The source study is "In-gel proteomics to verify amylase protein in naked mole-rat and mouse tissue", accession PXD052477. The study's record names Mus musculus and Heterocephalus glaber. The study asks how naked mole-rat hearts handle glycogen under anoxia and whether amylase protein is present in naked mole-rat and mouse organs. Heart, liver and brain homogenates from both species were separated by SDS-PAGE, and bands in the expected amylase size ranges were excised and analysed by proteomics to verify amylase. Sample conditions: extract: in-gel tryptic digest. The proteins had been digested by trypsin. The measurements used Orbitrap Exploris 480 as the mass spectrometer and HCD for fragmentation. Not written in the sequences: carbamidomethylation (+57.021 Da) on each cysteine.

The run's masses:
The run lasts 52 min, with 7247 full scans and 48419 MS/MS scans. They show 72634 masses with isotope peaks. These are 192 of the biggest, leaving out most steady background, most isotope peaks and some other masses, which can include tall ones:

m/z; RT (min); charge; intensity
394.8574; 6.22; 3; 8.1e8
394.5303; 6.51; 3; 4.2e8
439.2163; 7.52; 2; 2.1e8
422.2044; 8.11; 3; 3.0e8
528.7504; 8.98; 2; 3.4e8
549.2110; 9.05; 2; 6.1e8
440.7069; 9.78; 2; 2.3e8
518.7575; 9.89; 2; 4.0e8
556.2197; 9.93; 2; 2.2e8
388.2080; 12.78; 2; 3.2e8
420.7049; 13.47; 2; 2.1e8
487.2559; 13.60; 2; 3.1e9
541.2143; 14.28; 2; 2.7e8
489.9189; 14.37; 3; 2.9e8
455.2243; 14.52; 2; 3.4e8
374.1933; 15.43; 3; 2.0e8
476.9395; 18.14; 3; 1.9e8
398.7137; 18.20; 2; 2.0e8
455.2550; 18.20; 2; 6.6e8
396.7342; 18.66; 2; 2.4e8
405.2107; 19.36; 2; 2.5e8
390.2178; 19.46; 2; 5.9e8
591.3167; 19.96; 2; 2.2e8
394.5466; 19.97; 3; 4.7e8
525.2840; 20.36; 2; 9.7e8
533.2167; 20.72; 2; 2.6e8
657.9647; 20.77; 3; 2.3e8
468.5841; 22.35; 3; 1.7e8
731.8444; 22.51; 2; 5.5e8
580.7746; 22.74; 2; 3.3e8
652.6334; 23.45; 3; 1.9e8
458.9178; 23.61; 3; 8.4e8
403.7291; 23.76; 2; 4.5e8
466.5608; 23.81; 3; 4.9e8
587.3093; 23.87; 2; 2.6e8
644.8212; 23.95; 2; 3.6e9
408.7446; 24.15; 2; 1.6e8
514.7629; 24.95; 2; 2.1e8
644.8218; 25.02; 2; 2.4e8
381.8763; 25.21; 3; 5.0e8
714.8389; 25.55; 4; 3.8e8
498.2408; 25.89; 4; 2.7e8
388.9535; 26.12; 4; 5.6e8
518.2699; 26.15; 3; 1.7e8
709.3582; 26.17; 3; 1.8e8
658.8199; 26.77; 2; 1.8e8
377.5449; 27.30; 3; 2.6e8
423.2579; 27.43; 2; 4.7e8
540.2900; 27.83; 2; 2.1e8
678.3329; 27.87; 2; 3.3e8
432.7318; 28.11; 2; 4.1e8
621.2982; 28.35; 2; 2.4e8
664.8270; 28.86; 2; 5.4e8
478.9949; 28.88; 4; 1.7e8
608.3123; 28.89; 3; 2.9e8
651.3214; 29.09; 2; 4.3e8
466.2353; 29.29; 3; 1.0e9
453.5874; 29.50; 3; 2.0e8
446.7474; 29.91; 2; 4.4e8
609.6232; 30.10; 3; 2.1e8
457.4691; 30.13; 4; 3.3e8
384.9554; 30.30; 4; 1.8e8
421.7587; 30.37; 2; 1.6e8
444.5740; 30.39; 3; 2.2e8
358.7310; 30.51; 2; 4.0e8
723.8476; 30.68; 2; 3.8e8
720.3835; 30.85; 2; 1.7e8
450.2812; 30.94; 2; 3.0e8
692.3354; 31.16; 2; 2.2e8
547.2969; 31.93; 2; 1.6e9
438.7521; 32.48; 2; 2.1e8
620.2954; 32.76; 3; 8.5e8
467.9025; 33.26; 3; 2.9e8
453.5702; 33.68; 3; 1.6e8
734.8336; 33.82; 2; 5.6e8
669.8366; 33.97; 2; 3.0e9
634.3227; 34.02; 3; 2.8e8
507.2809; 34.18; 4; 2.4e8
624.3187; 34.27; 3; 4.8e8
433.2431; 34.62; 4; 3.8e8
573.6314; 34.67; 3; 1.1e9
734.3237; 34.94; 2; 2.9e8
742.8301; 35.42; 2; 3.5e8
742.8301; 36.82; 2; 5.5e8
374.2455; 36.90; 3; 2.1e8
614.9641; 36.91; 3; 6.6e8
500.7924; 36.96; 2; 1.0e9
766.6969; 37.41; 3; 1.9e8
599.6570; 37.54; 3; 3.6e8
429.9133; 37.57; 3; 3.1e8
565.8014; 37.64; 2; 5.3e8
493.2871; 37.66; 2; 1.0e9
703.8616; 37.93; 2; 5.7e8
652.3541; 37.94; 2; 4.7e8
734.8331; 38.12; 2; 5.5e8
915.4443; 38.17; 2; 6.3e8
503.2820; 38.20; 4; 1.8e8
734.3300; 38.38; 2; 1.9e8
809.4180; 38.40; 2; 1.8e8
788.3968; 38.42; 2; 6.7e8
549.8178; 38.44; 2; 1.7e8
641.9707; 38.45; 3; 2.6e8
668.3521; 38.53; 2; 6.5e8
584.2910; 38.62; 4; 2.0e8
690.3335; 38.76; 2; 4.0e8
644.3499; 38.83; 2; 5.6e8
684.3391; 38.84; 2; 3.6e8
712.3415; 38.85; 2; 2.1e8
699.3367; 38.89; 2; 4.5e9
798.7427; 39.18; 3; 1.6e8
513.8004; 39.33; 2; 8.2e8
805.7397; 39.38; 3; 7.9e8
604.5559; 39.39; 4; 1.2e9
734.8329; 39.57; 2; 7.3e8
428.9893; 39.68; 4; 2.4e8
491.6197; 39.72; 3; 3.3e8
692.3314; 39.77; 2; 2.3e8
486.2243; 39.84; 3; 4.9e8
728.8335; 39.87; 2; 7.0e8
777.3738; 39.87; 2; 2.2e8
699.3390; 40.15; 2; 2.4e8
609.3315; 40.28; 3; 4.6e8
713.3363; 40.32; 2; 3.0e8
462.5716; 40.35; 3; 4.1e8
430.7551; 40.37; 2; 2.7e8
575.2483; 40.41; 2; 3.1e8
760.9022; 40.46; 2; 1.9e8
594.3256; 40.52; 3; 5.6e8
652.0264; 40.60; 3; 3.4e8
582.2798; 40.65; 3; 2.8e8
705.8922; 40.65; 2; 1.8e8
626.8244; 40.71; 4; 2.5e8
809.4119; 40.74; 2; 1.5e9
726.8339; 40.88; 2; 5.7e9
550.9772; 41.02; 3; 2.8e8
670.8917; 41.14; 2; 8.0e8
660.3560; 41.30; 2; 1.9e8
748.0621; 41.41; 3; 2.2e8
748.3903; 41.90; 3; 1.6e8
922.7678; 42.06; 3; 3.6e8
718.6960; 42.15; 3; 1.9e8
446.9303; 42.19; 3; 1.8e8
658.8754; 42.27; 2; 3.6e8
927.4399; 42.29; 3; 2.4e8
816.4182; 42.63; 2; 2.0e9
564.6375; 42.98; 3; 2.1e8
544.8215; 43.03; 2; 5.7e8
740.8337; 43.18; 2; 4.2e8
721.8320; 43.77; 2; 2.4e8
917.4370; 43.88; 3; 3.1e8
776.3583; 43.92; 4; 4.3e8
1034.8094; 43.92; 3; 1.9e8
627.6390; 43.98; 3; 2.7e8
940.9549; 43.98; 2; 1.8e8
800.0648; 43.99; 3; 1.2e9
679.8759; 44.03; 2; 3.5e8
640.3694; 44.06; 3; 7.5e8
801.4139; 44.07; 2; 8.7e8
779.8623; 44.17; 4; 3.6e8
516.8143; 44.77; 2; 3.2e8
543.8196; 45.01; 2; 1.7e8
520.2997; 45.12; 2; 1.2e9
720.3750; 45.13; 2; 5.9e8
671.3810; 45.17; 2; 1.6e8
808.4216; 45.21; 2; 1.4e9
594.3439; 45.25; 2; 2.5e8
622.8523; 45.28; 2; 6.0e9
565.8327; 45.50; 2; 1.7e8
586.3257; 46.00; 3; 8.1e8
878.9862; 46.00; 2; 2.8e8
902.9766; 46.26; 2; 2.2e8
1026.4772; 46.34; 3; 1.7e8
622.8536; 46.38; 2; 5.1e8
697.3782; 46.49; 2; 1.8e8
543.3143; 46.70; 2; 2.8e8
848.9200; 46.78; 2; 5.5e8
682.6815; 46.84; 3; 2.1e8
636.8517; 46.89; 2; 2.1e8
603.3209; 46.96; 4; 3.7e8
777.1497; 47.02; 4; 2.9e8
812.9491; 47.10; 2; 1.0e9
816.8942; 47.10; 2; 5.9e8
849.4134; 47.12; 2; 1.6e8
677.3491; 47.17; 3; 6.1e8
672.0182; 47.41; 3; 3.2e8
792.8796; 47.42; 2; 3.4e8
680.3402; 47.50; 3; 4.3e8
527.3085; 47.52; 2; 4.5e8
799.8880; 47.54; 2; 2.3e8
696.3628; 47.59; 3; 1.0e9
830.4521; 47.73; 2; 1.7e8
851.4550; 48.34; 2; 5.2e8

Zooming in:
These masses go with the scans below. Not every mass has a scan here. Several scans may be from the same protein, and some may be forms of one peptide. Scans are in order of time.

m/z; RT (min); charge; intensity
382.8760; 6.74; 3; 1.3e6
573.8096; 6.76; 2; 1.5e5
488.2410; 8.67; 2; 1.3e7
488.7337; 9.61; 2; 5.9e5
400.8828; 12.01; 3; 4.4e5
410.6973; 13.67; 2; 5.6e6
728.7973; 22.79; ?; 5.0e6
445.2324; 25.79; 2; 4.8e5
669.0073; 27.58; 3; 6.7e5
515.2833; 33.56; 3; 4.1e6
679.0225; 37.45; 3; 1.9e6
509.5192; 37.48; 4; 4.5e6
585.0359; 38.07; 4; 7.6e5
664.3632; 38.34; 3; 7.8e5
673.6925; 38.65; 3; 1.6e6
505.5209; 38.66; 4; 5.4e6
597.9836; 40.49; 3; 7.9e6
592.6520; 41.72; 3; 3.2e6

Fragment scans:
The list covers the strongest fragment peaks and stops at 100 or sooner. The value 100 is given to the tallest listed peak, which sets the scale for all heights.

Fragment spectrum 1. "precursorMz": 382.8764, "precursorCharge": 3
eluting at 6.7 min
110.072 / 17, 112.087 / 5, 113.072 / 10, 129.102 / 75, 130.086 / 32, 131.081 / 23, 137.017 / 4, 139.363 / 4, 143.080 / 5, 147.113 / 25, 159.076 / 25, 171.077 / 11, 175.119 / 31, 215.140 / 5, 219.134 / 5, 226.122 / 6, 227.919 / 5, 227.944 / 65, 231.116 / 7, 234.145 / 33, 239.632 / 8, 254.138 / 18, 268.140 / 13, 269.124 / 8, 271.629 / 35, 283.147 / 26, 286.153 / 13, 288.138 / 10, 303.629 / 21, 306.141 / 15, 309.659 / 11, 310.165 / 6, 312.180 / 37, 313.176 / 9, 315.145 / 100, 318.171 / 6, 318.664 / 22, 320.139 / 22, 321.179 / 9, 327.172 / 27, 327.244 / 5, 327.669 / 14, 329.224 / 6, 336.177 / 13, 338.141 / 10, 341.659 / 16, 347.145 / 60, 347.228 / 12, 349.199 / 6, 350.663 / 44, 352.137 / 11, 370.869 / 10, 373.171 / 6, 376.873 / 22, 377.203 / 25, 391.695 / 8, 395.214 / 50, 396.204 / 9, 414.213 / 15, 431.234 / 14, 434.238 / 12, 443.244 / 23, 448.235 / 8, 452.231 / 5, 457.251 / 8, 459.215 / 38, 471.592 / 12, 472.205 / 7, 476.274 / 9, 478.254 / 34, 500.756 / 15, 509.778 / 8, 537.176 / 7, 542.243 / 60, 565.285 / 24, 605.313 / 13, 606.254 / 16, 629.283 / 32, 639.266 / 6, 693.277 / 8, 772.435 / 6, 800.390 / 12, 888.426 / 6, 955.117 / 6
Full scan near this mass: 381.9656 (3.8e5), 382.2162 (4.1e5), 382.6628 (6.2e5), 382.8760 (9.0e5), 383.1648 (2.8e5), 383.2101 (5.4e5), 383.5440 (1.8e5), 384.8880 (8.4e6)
Potential peptides:
1. ERQKEELSK: 99%
Fragment matches:
| m/z | ion |
|---|---|
| 112.087 | imm. R-NH3 |
| 129.102 | y1-H2O |
| 130.086 | y1-NH3 |
| 147.113 | y1 |
| 234.145 | y2 |
| 268.140 | b2-H2O |
| 269.124 | b2-NH3 |
| 286.153 | b2 |
| 327.172 | b5-H2O(2+) |
| 327.669 | b5-NH3(2+) |
| 329.224 | y3-H2O |
| 336.177 | b5(2+) |
| 347.228 | y3 |
| 376.873 | precursor-H2O(3+) |
| 377.203 | precursor-NH3(3+) |
| 391.695 | b6-H2O(2+) |
| 396.204 | b3-H2O |
| 414.213 | b3 |
| 431.234 | y7(2+) |
| 448.235 | b7-H2O(2+) |
| 476.274 | y4 |
| 500.756 | b8(2+) |
| 605.313 | y5 |
| 800.390 | b6 |

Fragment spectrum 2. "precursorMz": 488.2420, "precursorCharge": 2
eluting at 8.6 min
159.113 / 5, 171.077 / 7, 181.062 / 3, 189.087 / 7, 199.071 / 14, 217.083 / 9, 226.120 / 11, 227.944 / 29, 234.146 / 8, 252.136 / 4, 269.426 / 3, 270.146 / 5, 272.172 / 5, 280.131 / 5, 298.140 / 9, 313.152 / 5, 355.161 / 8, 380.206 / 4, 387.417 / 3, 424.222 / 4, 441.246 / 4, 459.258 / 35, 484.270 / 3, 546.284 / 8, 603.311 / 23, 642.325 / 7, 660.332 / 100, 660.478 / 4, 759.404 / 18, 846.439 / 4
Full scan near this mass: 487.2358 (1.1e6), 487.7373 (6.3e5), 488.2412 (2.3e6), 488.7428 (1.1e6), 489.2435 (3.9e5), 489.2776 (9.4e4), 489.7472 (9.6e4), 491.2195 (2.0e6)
Potential peptides:
1. ESVGGSPQSK: 99%
Fragment matches:
| m/z | ion |
|---|---|
| 189.087 | a2 |
| 199.071 | b2-H2O |
| 217.083 | b2 |
| 226.120 | int PQ |
| 234.146 | y2 |
| 298.140 | b3-H2O |
| 313.152 | int SPQ |
| 355.161 | b4-H2O |
| 380.206 | y8(2+) |
| 441.246 | y4-H2O |
| 459.258 | y4 |
| 546.284 | y5 |
| 603.311 | y6 |
| 642.325 | y7-H2O |
| 660.332 | y7 |
| 759.404 | y8 |
| 846.439 | y9 |

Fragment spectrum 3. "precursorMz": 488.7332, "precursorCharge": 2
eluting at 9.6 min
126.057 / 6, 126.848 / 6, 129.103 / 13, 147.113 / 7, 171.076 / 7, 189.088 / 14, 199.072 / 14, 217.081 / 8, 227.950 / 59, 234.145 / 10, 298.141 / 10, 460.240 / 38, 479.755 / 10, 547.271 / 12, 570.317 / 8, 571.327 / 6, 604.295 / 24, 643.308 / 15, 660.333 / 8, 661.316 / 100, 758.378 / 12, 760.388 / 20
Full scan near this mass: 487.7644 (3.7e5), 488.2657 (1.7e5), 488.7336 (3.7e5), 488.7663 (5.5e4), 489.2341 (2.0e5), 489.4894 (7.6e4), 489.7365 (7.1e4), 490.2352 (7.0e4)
Relative to scan 2, this peptide measures about 0.98 Da heavier. The peaks in common include scan 2's b2 and y2. Moved by the same mass: scan 2's y4 to 460.240, y5 to 547.271, y6 to 604.295, y7 to 661.316, y8 to 760.388.
Potential peptides:
1. ESVGGSPQ[Deamidated]SK: 95%
Fragment matches:
| m/z | ion |
|---|---|
| 129.103 | y1-H2O |
| 147.113 | y1 |
| 189.088 | a2 |
| 199.072 | b2-H2O |
| 217.081 | b2 |
| 234.145 | y2 |
| 298.141 | b3-H2O |
| 460.240 | y4 |
| 547.271 | y5 |
| 604.295 | y6 |
| 643.308 | y7-H2O |
| 661.316 | y7 |
| 760.388 | y8 |

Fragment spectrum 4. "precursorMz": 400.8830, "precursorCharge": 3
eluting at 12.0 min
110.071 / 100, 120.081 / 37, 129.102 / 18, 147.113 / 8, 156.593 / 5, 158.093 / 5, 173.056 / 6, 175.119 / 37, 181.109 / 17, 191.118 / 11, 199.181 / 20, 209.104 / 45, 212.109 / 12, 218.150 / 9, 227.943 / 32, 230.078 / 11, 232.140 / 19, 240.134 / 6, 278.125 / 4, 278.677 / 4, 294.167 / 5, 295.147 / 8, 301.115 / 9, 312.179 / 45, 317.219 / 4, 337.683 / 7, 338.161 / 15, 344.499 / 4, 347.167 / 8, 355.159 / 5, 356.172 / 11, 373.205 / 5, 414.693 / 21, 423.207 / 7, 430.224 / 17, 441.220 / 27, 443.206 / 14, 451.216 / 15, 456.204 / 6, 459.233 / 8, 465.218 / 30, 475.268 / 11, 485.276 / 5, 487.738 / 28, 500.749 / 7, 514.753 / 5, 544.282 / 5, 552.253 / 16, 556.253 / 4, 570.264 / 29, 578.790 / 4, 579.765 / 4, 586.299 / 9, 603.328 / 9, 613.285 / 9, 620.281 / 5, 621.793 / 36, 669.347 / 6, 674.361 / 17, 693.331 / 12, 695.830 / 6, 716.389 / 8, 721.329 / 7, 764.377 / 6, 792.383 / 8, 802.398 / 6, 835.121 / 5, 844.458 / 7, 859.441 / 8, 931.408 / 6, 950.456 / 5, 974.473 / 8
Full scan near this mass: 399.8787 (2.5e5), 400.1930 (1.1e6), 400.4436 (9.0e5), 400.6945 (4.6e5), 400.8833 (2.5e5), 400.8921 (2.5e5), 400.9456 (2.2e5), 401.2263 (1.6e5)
Potential peptides:
1. IIDGGAAQKDGR: 99%
Fragment matches:
| m/z | ion |
|---|---|
| 158.093 | y1-NH3 |
| 175.119 | y1 |
| 199.181 | a2 |
| 230.078 | int DGG |
| 232.140 | y2 |
| 301.115 | int DGGA |
| 337.683 | y6(2+) |
| 347.167 | y3 |
| 373.205 | y7(2+) |
| 430.224 | y9(2+) |
| 475.268 | y4 |
| 487.738 | y10(2+) |
| 544.282 | y11(2+) |
| 586.299 | y5-NH3 |
| 603.328 | y5 |
| 674.361 | y6 |
| 859.441 | y9 |
| 974.473 | y10 |
Likely co-fragmented peptide: HAFSGGRDTVEEHR (4+), giving b2 209.104, y2 312.179, b3 356.172, y3 441.220, b4 443.206, y4 570.264

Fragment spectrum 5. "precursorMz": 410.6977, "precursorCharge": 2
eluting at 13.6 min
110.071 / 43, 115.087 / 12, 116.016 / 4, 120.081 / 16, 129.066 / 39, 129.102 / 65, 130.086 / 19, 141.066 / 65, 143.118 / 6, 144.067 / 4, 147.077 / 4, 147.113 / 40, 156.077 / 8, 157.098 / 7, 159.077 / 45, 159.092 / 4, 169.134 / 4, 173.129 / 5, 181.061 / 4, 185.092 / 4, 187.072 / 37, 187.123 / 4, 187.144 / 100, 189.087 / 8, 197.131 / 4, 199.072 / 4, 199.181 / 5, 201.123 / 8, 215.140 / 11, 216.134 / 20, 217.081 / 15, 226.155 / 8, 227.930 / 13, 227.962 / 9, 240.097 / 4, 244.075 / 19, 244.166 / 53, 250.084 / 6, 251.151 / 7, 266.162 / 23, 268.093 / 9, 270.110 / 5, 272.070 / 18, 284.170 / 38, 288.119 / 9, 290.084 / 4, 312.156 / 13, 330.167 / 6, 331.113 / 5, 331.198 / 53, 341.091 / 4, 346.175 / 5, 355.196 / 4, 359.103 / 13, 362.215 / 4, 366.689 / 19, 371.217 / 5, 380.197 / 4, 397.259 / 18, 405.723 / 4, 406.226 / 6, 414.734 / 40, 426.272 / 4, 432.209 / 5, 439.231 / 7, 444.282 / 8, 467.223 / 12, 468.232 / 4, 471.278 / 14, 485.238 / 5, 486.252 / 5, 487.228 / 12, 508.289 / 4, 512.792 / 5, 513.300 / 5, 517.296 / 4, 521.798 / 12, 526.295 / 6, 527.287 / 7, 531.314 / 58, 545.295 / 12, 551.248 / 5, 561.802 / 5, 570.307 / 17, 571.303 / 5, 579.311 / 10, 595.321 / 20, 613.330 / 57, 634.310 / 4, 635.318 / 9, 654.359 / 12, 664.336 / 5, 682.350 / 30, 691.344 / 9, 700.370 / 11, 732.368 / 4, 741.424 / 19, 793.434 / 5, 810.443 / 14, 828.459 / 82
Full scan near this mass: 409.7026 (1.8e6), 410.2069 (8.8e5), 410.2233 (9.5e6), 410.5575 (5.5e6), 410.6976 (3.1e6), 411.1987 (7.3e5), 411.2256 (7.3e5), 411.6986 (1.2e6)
Potential peptides:
1. ECSLSPK: 99%
Fragment matches:
| m/z | ion |
|---|---|
| 129.102 | y1-H2O |
| 130.086 | y1-NH3 |
| 147.113 | y1 |
| 226.155 | y2-H2O |
| 244.166 | y2 |
| 266.162 | y5(2+) |
| 272.070 | b2-H2O |
| 290.084 | b2 |
| 331.198 | y3 |
| 346.175 | y6(2+) |
| 359.103 | b3-H2O |
| 426.272 | y4-H2O |
| 444.282 | y4 |
| 513.300 | y5-H2O |
| 531.314 | y5 |
| 691.344 | y6 |
Likely co-fragmented peptide: ADTISKSELHK (3+), giving b2 187.072, y2 284.170, b3 288.119, y3 397.259, y4 526.295, y5 613.330, y6 741.424, y7 828.459

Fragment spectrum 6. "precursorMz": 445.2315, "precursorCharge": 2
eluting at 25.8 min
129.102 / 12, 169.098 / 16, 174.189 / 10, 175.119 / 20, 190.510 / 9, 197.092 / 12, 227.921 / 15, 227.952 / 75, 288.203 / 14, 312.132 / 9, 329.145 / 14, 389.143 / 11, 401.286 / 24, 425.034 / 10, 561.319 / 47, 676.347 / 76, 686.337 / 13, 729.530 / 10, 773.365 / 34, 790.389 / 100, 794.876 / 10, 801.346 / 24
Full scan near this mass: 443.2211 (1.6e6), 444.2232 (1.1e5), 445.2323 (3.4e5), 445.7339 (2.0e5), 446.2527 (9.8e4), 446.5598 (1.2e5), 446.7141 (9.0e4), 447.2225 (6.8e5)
Potential peptides:
1. VNDCILR: 99%
Fragment matches:
| m/z | ion |
|---|---|
| 175.119 | y1 |
| 197.092 | b2-NH3 |
| 288.203 | y2 |
| 329.145 | b3 |
| 401.286 | y3 |
| 561.319 | y4 |
| 676.347 | y5 |
| 773.365 | y6-NH3 |
| 790.389 | y6 |

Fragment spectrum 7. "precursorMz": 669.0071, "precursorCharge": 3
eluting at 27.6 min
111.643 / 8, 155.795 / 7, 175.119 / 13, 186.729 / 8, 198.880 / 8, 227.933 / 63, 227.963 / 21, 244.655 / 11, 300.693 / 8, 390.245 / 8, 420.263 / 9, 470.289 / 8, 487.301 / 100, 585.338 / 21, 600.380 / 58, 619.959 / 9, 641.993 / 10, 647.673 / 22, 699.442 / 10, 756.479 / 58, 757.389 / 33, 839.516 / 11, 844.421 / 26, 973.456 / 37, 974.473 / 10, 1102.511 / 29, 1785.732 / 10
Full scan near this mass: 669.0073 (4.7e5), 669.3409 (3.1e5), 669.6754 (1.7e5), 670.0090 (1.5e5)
Potential peptides:
1. RVTLDGDSEEM[Oxidation]GVIPSKR: 99%
Fragment matches:
| m/z | ion |
|---|---|
| 175.119 | y1 |
| 300.693 | y5(2+) |
| 390.245 | y3 |
| 487.301 | y4 |
| 585.338 | b5 |
| 600.380 | y5 |
| 647.673 | precursor-CH4SO(3+) |
| 699.442 | y6 |
| 756.479 | y7 |
| 757.389 | b7 |
| 839.516 | y8-CH4SO |
| 844.421 | b8 |
| 973.456 | b9 |
| 1102.511 | b10 |

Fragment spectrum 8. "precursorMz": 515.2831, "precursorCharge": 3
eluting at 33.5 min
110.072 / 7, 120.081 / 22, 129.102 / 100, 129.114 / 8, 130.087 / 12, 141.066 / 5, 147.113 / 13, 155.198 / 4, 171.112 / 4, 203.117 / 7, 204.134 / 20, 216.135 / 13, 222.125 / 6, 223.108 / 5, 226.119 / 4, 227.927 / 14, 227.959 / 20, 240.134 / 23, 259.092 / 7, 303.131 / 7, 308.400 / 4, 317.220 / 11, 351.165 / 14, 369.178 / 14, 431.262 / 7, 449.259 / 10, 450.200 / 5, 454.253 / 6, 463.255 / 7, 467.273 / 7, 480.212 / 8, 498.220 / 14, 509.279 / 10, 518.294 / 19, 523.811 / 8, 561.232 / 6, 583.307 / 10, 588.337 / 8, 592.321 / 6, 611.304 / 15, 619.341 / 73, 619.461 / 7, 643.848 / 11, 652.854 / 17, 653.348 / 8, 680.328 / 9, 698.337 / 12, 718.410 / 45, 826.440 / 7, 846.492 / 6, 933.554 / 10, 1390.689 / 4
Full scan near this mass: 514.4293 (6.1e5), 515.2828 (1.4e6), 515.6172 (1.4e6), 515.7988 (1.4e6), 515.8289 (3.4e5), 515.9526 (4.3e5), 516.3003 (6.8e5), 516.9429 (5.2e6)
Potential peptides:
1. [Gln->pyro-Glu]-QKEELSKVTSNLGK: 99%
Fragment matches:
| m/z | ion |
|---|---|
| 129.102 | y1-H2O |
| 130.087 | y1-NH3 |
| 147.113 | y1 |
| 171.112 | int LG |
| 204.134 | y2 |
| 216.135 | y4(2+) |
| 222.125 | b2-H2O |
| 223.108 | b2-NH3 |
| 240.134 | b2 |
| 259.092 | int EE |
| 303.131 | int TSN |
| 317.220 | y3 |
| 351.165 | b3-H2O |
| 369.178 | b3 |
| 431.262 | y4 |
| 454.253 | b8-H2O(2+) |
| 463.255 | b8(2+) |
| 467.273 | y9(2+) |
| 480.212 | b4-H2O |
| 498.220 | b4 |
| 509.279 | precursor-H2O(3+) |
| 518.294 | y5 |
| 523.811 | y10(2+) |
| 583.307 | a5 |
| 588.337 | y11(2+) |
| 611.304 | b5 |
| 619.341 | y6 |
| 643.848 | y12-H2O(2+) |
| 652.854 | y12(2+) |
| 680.328 | b6-H2O |
| 698.337 | b6 |
| 718.410 | y7 |
| 826.440 | b7 |

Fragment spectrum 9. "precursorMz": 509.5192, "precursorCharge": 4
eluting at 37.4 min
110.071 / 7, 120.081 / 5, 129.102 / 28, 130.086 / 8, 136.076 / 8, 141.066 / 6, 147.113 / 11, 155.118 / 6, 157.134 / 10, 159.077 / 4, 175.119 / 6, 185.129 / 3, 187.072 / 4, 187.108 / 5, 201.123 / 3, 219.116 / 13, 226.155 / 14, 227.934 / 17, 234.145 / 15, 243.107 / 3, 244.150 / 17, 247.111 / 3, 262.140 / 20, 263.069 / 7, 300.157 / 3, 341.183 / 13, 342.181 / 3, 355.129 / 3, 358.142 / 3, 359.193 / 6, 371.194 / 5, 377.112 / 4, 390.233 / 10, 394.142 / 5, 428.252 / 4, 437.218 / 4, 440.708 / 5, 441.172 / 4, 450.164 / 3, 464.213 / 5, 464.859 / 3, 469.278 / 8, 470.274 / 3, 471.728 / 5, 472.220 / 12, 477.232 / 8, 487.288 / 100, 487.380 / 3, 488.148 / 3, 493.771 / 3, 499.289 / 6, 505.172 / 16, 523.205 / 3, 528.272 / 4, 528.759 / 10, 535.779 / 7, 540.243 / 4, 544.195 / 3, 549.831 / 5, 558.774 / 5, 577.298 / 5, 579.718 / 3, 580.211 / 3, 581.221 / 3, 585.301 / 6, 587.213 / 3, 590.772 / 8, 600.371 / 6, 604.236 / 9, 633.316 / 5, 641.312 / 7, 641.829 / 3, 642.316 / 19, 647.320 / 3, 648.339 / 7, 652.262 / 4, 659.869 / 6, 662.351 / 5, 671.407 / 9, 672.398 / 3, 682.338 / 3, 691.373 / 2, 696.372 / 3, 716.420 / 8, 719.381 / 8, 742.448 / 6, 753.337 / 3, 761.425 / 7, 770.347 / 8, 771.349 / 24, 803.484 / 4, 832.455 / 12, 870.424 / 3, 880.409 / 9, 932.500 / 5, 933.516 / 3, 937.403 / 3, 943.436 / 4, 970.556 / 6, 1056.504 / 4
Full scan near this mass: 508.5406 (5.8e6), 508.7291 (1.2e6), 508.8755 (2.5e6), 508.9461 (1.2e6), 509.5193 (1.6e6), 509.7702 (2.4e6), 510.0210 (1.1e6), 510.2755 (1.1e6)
Potential peptides:
1. M[Oxidation]DNQVLGYKDLAAIPKDK: 99%
Fragment matches:
| m/z | ion |
|---|---|
| 129.102 | y1-H2O |
| 130.086 | y1-NH3 |
| 136.076 | imm. Y |
| 147.113 | y1 |
| 187.108 | y3-NH3(2+) |
| 244.150 | y4(2+) |
| 262.140 | y2 |
| 263.069 | b2 |
| 300.157 | int DLA |
| 341.183 | int PKD |
| 371.194 | int DLAA |
| 377.112 | b3 |
| 390.233 | y3 |
| 428.252 | int KDLA |
| 441.172 | b4-CH4SO |
| 464.213 | int GYKD |
| 469.278 | y4-H2O |
| 487.288 | y4 |
| 488.148 | b4-NH3 |
| 505.172 | b4 |
| 540.243 | b5-CH4SO |
| 549.831 | y10(2+) |
| 587.213 | b5-NH3 |
| 590.772 | b10(2+) |
| 600.371 | y5 |
| 604.236 | b5 |
| 647.320 | b11(2+) |
| 659.869 | y12(2+) |
| 671.407 | y6 |
| 716.420 | y13(2+) |
| 742.448 | y7 |
| 937.403 | b8 |
| 970.556 | y9 |

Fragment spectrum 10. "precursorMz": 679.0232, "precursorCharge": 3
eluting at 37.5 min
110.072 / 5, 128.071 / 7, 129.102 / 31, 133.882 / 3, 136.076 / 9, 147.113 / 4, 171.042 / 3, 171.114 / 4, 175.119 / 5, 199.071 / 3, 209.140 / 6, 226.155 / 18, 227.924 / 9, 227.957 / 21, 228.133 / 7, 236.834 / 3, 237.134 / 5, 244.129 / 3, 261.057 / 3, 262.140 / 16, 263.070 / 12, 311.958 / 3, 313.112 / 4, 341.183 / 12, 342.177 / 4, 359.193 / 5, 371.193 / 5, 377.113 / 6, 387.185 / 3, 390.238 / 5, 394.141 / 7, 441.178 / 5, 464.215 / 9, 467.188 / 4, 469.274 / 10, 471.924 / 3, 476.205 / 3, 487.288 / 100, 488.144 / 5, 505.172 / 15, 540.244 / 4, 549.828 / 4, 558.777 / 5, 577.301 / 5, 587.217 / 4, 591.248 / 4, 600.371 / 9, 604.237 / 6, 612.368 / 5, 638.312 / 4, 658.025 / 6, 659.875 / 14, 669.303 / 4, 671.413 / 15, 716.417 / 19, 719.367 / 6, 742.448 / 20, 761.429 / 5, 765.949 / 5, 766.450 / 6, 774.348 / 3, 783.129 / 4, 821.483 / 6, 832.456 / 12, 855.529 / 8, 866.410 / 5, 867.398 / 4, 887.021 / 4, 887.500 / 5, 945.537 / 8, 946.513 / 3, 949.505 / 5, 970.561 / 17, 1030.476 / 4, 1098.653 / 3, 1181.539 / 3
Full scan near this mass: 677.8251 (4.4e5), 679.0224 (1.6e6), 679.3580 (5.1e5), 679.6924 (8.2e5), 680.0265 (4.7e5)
Same neutral mass as scan 9, in a different charge state and at about the same time. Recurring here: scan 9's y4, y5, y6, y7, y9, y10(2+), y12(2+) and y13(2+).
Potential peptides:
1. M[Oxidation]DNQVLGYKDLAAIPKDK: 99%
Fragment matches:
| m/z | ion |
|---|---|
| 129.102 | y1-H2O |
| 136.076 | imm. Y |
| 147.113 | y1 |
| 171.114 | int LG |
| 199.071 | b2-CH4SO |
| 226.155 | int PK |
| 228.133 | int QV |
| 244.129 | y2-H2O |
| 262.140 | y2 |
| 263.070 | b2 |
| 341.183 | int PKD |
| 342.177 | int NQV |
| 371.193 | int DLAA |
| 377.113 | b3 |
| 390.238 | y3 |
| 464.215 | int GYKD |
| 469.274 | y4-H2O |
| 487.288 | y4 |
| 488.144 | b4-NH3 |
| 505.172 | b4 |
| 540.244 | b5-CH4SO |
| 549.828 | y10(2+) |
| 587.217 | b5-NH3 |
| 600.371 | y5 |
| 604.237 | b5 |
| 638.312 | b11-H2O(2+) |
| 659.875 | y12(2+) |
| 671.413 | y6 |
| 716.417 | y13(2+) |
| 742.448 | y7 |
| 765.949 | y14(2+) |
| 766.450 | y14(2+) 13C |
| 774.348 | b7 |
| 855.529 | y8 |
| 970.561 | y9 |
| 1098.653 | y10 |

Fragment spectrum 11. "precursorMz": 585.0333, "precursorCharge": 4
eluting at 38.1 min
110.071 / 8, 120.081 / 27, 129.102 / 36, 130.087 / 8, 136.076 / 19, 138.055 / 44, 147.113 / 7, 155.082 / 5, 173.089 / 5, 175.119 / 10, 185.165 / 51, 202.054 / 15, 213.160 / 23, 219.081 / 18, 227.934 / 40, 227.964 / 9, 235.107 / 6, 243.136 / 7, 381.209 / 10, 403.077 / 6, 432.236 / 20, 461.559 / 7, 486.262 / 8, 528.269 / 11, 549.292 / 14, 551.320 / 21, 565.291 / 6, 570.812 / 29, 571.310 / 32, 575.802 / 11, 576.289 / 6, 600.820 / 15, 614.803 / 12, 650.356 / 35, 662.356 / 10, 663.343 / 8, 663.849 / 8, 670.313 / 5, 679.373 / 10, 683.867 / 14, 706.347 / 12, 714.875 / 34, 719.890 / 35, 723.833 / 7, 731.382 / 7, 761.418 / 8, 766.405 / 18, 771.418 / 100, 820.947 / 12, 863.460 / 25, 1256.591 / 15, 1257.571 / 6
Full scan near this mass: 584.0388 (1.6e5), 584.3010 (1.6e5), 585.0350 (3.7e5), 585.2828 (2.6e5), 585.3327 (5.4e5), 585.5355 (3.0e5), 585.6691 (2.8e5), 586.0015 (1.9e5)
Potential peptides:
1. AM[Oxidation]FDYDKSKDSGLPSQGLSFK: 90%
Fragment matches:
| m/z | ion |
|---|---|
| 120.081 | imm. F |
| 129.102 | y1-H2O |
| 130.087 | y1-NH3 |
| 136.076 | imm. Y |
| 147.113 | y1 |
| 155.082 | b2-CH4SO |
| 219.081 | b2 |
| 381.209 | y3 |
| 432.236 | y8(2+) |
| 551.320 | y5 |
| 565.291 | y16(3+) |
| 662.356 | y6-NH3 |
| 679.373 | y6 |
| 766.405 | y7 |
| 863.460 | y8 |

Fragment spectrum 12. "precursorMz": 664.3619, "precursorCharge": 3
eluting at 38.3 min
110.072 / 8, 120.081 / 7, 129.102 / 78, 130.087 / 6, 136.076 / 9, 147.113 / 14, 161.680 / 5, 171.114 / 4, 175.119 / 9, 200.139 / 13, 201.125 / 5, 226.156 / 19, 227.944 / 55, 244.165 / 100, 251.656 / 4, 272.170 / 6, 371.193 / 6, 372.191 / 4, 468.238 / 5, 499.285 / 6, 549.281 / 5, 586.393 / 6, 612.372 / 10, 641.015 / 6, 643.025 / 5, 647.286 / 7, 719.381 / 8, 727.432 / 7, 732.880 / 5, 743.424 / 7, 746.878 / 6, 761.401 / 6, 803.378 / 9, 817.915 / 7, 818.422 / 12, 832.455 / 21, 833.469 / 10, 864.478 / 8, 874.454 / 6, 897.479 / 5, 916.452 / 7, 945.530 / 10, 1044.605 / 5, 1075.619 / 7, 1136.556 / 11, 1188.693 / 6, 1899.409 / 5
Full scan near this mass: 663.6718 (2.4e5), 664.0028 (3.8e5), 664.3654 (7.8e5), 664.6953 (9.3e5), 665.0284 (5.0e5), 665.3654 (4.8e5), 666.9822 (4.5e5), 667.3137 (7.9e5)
Potential peptides:
1. AKM[Oxidation]DNQVLGYKDLAAIPK: 99%
Fragment matches:
| m/z | ion |
|---|---|
| 129.102 | y1-H2O |
| 130.087 | y1-NH3 |
| 136.076 | imm. Y |
| 147.113 | y1 |
| 200.139 | b2 |
| 226.156 | y2-H2O |
| 244.165 | y2 |
| 371.193 | int DLAA |
| 643.025 | precursor-CH4SO(3+) |
| 727.432 | y7 |
| 746.878 | b13(2+) |
| 803.378 | b7 |
| 817.915 | b15(2+) |
| 818.422 | b15(2+) 13C |
| 874.454 | b16(2+) |
| 916.452 | b8 |
| 1075.619 | y10 |
| 1136.556 | b10 |
| 1188.693 | y11 |

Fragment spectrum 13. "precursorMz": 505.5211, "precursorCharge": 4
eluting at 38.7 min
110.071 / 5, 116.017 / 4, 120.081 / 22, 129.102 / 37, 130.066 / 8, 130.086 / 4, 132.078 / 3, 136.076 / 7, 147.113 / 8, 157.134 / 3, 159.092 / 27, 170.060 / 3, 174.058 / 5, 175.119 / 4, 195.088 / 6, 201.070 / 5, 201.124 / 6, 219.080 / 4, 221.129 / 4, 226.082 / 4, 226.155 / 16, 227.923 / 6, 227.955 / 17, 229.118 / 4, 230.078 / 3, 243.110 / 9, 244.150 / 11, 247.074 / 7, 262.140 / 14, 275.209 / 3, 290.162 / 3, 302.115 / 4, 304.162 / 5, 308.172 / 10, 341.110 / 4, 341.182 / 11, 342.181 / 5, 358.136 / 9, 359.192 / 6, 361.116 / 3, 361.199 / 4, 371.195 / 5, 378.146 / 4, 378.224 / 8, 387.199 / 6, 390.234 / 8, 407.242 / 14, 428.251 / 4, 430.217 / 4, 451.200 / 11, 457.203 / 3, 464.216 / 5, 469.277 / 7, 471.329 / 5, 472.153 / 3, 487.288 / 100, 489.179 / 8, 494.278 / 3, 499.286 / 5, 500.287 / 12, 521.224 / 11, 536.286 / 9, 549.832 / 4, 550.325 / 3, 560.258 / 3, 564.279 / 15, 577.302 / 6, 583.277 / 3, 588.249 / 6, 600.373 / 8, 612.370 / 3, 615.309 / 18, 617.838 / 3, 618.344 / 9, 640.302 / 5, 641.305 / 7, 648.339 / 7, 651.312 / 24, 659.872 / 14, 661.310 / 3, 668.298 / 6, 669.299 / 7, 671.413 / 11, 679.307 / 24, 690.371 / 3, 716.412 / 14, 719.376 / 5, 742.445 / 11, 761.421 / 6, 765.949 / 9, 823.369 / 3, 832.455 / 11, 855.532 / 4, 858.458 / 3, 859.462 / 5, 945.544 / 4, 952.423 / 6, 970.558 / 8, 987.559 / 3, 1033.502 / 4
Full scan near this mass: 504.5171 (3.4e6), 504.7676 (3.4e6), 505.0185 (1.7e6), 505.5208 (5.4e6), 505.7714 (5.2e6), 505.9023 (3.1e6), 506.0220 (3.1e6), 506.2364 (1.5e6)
Against scan 9, this peptide measures about 15.99 Da lighter. Shared peaks include scan 9's y4(2+), y5, y6, y7, y9, y10(2+), y12(2+) and y13(2+). Shifted by that mass: scan 9's b2 to 247.074, b3 to 361.116, b4 to 489.179, b5 to 588.249.
Potential peptides:
1. MDNQVLGYKDLAAIPKDK: 99%
Fragment matches:
| m/z | ion |
|---|---|
| 129.102 | y1-H2O |
| 130.086 | y1-NH3 |
| 136.076 | imm. Y |
| 147.113 | y1 |
| 219.080 | a2 |
| 244.150 | y4(2+) |
| 247.074 | b2 |
| 262.140 | y2 |
| 341.182 | int PKD |
| 358.136 | int DNQ |
| 361.116 | b3 |
| 371.195 | int DLAA |
| 390.234 | y3 |
| 428.251 | int KDLA |
| 457.203 | int DNQV |
| 464.216 | int GYKD |
| 469.277 | y4-H2O |
| 472.153 | b4-NH3 |
| 487.288 | y4 |
| 489.179 | b4 |
| 549.832 | y10(2+) |
| 588.249 | b5 |
| 600.373 | y5 |
| 659.872 | y12(2+) |
| 671.413 | y6 |
| 716.412 | y13(2+) |
| 742.445 | y7 |
| 765.949 | y14(2+) |
| 855.532 | y8 |
| 970.558 | y9 |
Likely co-fragmented peptide: HGIVEDWDLM[Oxidation]ER (3+), giving y1 175.119, b2 195.088, y2 304.162, b3 308.172, b4 407.242, y3 451.200, b5 536.286, y4 564.279, b6 651.312, y5 679.307, b8 952.423

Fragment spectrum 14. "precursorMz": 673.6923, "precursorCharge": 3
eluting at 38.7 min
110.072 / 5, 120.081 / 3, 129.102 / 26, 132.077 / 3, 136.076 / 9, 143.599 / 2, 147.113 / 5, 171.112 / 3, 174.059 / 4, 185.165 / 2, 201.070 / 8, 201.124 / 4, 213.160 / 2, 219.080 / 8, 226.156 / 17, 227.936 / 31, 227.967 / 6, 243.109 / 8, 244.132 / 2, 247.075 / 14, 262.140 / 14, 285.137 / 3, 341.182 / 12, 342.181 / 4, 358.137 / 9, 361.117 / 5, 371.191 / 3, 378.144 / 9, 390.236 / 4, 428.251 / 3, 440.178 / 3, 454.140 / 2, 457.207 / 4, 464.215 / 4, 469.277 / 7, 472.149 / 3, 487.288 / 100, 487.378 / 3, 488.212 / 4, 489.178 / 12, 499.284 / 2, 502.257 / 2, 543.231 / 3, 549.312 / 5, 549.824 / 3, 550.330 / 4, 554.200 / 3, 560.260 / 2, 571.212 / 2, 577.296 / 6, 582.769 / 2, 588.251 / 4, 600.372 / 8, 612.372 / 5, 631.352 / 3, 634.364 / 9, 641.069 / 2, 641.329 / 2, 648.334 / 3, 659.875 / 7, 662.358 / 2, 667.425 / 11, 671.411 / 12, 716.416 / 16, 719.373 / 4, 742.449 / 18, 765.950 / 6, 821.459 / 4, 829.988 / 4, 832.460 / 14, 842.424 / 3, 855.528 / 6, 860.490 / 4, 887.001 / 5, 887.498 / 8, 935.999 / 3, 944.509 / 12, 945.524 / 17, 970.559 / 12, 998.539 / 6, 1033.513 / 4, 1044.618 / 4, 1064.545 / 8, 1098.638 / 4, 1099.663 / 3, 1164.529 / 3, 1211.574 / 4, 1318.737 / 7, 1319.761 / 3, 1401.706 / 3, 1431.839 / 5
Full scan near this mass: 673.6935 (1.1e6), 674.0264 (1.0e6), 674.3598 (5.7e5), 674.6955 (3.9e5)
Same neutral mass as scan 13, at another charge and at about the same time. Recurring here: that scan's y6, y7, y8, y9, y10(2+), y12(2+), y13(2+) and y14(2+).
Potential peptides:
1. MDNQVLGYKDLAAIPKDK: 99%
Fragment matches:
| m/z | ion |
|---|---|
| 129.102 | y1-H2O |
| 136.076 | imm. Y |
| 147.113 | y1 |
| 171.112 | int LG |
| 185.165 | int VL-CO |
| 213.160 | int VL |
| 219.080 | a2 |
| 226.156 | int PK |
| 243.109 | int NQ |
| 244.132 | y2-H2O |
| 247.075 | b2 |
| 262.140 | y2 |
| 341.182 | int PKD |
| 342.181 | int NQV |
| 358.137 | int DNQ |
| 361.117 | b3 |
| 371.191 | int DLAA |
| 390.236 | y3 |
| 428.251 | int KDLA |
| 457.207 | int DNQV |
| 464.215 | int GYKD |
| 469.277 | y4-H2O |
| 472.149 | b4-NH3 |
| 487.288 | y4 |
| 489.178 | b4 |
| 549.824 | y10(2+) |
| 571.212 | b5-NH3 |
| 582.769 | b10(2+) |
| 588.251 | b5 |
| 600.372 | y5 |
| 631.352 | y11(2+) |
| 659.875 | y12(2+) |
| 671.411 | y6 |
| 716.416 | y13(2+) |
| 742.449 | y7 |
| 765.950 | y14(2+) |
| 821.459 | y15-NH3(2+) |
| 829.988 | y15(2+) |
| 855.528 | y8 |
| 887.001 | y16(2+) |
| 887.498 | y16(2+) 13C |
| 935.999 | y17-NH3(2+) |
| 944.509 | y17(2+) |
| 970.559 | y9 |
| 1098.638 | y10 |
| 1164.529 | b10 |
| 1318.737 | y12 |
| 1401.706 | b13-H2O |
| 1431.839 | y13 |

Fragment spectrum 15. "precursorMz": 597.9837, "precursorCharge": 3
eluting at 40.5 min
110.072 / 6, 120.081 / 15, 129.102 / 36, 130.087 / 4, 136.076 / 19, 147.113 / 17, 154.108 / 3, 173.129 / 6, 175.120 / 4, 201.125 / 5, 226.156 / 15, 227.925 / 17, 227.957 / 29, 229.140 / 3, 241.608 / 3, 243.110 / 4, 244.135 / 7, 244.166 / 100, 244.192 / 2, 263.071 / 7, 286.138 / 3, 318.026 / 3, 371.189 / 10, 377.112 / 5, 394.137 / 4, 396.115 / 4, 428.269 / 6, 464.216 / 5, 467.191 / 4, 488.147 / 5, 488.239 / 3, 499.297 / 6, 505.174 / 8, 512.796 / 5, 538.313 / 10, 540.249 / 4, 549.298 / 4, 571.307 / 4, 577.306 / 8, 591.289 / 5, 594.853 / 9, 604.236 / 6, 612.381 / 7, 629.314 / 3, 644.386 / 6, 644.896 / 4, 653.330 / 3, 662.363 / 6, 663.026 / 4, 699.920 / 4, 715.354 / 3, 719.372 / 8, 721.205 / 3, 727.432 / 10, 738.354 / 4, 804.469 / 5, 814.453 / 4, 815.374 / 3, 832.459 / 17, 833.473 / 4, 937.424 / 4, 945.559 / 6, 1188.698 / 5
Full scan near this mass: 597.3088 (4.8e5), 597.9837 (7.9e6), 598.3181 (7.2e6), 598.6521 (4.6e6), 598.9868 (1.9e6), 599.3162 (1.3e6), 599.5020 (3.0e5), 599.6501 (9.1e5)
Against scan 12, the neutral mass is about 199.13 Da lighter. Recurring here: that scan's y1, y2, y7 and y11. Moved by the same mass: scan 12's b7 to 604.236 (b5 here), b10 to 937.424 (b8 here).
Potential peptides:
1. M[Oxidation]DNQVLGYKDLAAIPK: 99%
Fragment matches:
| m/z | ion |
|---|---|
| 129.102 | y1-H2O |
| 130.087 | y1-NH3 |
| 136.076 | imm. Y |
| 147.113 | y1 |
| 226.156 | y2-H2O |
| 243.110 | int NQ |
| 244.166 | y2 |
| 263.071 | b2 |
| 377.112 | b3 |
| 428.269 | y8(2+) |
| 464.216 | int GYKD |
| 488.147 | b4-NH3 |
| 505.174 | b4 |
| 538.313 | y10(2+) |
| 594.853 | y11(2+) |
| 604.236 | b5 |
| 644.386 | y12(2+) |
| 653.330 | b6-CH4SO |
| 727.432 | y7 |
| 937.424 | b8 |
| 1188.698 | y11 |

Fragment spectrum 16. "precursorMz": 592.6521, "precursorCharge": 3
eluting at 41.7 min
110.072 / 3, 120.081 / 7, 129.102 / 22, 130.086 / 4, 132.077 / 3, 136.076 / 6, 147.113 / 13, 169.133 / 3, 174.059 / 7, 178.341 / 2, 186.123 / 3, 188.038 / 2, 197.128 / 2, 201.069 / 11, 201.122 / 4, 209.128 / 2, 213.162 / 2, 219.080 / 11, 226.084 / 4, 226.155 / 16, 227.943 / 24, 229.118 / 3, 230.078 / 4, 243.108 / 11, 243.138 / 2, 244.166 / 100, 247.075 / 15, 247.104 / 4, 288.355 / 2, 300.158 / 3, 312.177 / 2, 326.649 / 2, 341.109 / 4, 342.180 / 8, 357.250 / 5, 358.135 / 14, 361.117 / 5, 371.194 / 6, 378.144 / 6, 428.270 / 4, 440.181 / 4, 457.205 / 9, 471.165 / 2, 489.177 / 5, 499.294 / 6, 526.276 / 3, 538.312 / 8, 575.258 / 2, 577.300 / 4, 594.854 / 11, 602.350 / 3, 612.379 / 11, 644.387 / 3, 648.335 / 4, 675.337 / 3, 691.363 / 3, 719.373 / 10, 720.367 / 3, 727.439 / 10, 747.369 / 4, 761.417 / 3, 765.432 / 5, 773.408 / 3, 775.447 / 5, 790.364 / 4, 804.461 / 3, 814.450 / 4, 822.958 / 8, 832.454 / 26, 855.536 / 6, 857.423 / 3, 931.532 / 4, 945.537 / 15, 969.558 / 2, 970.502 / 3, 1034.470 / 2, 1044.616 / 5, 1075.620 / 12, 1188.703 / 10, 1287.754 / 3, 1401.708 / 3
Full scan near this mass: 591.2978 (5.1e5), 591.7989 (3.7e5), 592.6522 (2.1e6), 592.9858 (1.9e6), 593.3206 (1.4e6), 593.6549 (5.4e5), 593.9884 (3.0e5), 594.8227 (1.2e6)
Compared with scan 15, the neutral mass is about 15.99 Da lighter. The peaks in common include scan 15's y1, y2, y7, y8(2+), y10(2+), y11, y11(2+) and y12(2+). Moved by the same mass: scan 15's b2 to 247.075, b3 to 361.117, b4 to 489.177.
Potential peptides:
1. MDNQVLGYKDLAAIPK: 99%
Fragment matches:
| m/z | ion |
|---|---|
| 129.102 | y1-H2O |
| 130.086 | y1-NH3 |
| 136.076 | imm. Y |
| 147.113 | y1 |
| 201.122 | int DL-CO |
| 213.162 | int VL |
| 219.080 | a2 |
| 226.155 | y2-H2O |
| 229.118 | int DL |
| 230.078 | int DN |
| 243.108 | int NQ |
| 244.166 | y2 |
| 247.075 | b2 |
| 300.158 | int DLA |
| 342.180 | int NQV |
| 357.250 | y3 |
| 358.135 | int DNQ |
| 361.117 | b3 |
| 371.194 | int DLAA |
| 428.270 | y8(2+) |
| 457.205 | int DNQV |
| 471.165 | b4-H2O |
| 489.177 | b4 |
| 538.312 | y10(2+) |
| 594.854 | y11(2+) |
| 644.387 | y12(2+) |
| 727.439 | y7 |
| 765.432 | y14(2+) |
| 814.450 | y15-NH3(2+) |
| 822.958 | y15(2+) |
| 855.536 | y8 |
| 1075.620 | y10 |
| 1188.703 | y11 |

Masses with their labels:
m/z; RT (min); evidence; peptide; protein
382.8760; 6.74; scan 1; ERQKEELSK; Dmtn
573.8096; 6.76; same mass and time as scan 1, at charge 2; ERQKEELSK; Dmtn
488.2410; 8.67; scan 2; ESVGGSPQSK; Dmtn
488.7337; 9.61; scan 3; ESVGGSPQ[Deamidated]SK; Dmtn
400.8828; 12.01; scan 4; IIDGGAAQKDGR; Dlg2
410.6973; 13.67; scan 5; ECSLSPK; Dmtn
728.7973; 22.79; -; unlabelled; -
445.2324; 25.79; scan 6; VNDCILR; Dlg2 (or a close relative)
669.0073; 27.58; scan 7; RVTLDGDSEEM[Oxidation]GVIPSKR; Dlg2
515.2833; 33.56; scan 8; [Gln->pyro-Glu]-QKEELSKVTSNLGK; Dmtn
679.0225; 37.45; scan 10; M[Oxidation]DNQVLGYKDLAAIPKDK; Dmtn
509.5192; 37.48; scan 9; M[Oxidation]DNQVLGYKDLAAIPKDK; Dmtn
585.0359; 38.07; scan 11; AM[Oxidation]FDYDKSKDSGLPSQGLSFK; Dlg2
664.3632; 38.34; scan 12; AKM[Oxidation]DNQVLGYKDLAAIPK; Dmtn
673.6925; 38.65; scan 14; MDNQVLGYKDLAAIPKDK; Dmtn
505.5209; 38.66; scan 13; MDNQVLGYKDLAAIPKDK; Dmtn
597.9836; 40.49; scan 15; M[Oxidation]DNQVLGYKDLAAIPK; Dmtn
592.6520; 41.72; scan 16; MDNQVLGYKDLAAIPK; Dmtn

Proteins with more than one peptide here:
- Scans 1, 2, 3, 5, 8, 9, 10, 12, 13, 14, 15 and 16: 7 peptides of Dematin (Dmtn, Q9WV69, Mus musculus). These scans cover residues 32-51, 83-89, 151-160 and 235-250 of its 405 residues.
- Scans 4, 6, 7 and 11: 4 peptides of Disks large homolog 2 (Dlg2, Q91XM9, Mus musculus). These scans cover residues 146-152, 227-238, 543-563 and 583-600 of its 852 residues. 1 of the peptides could also come from a close relative.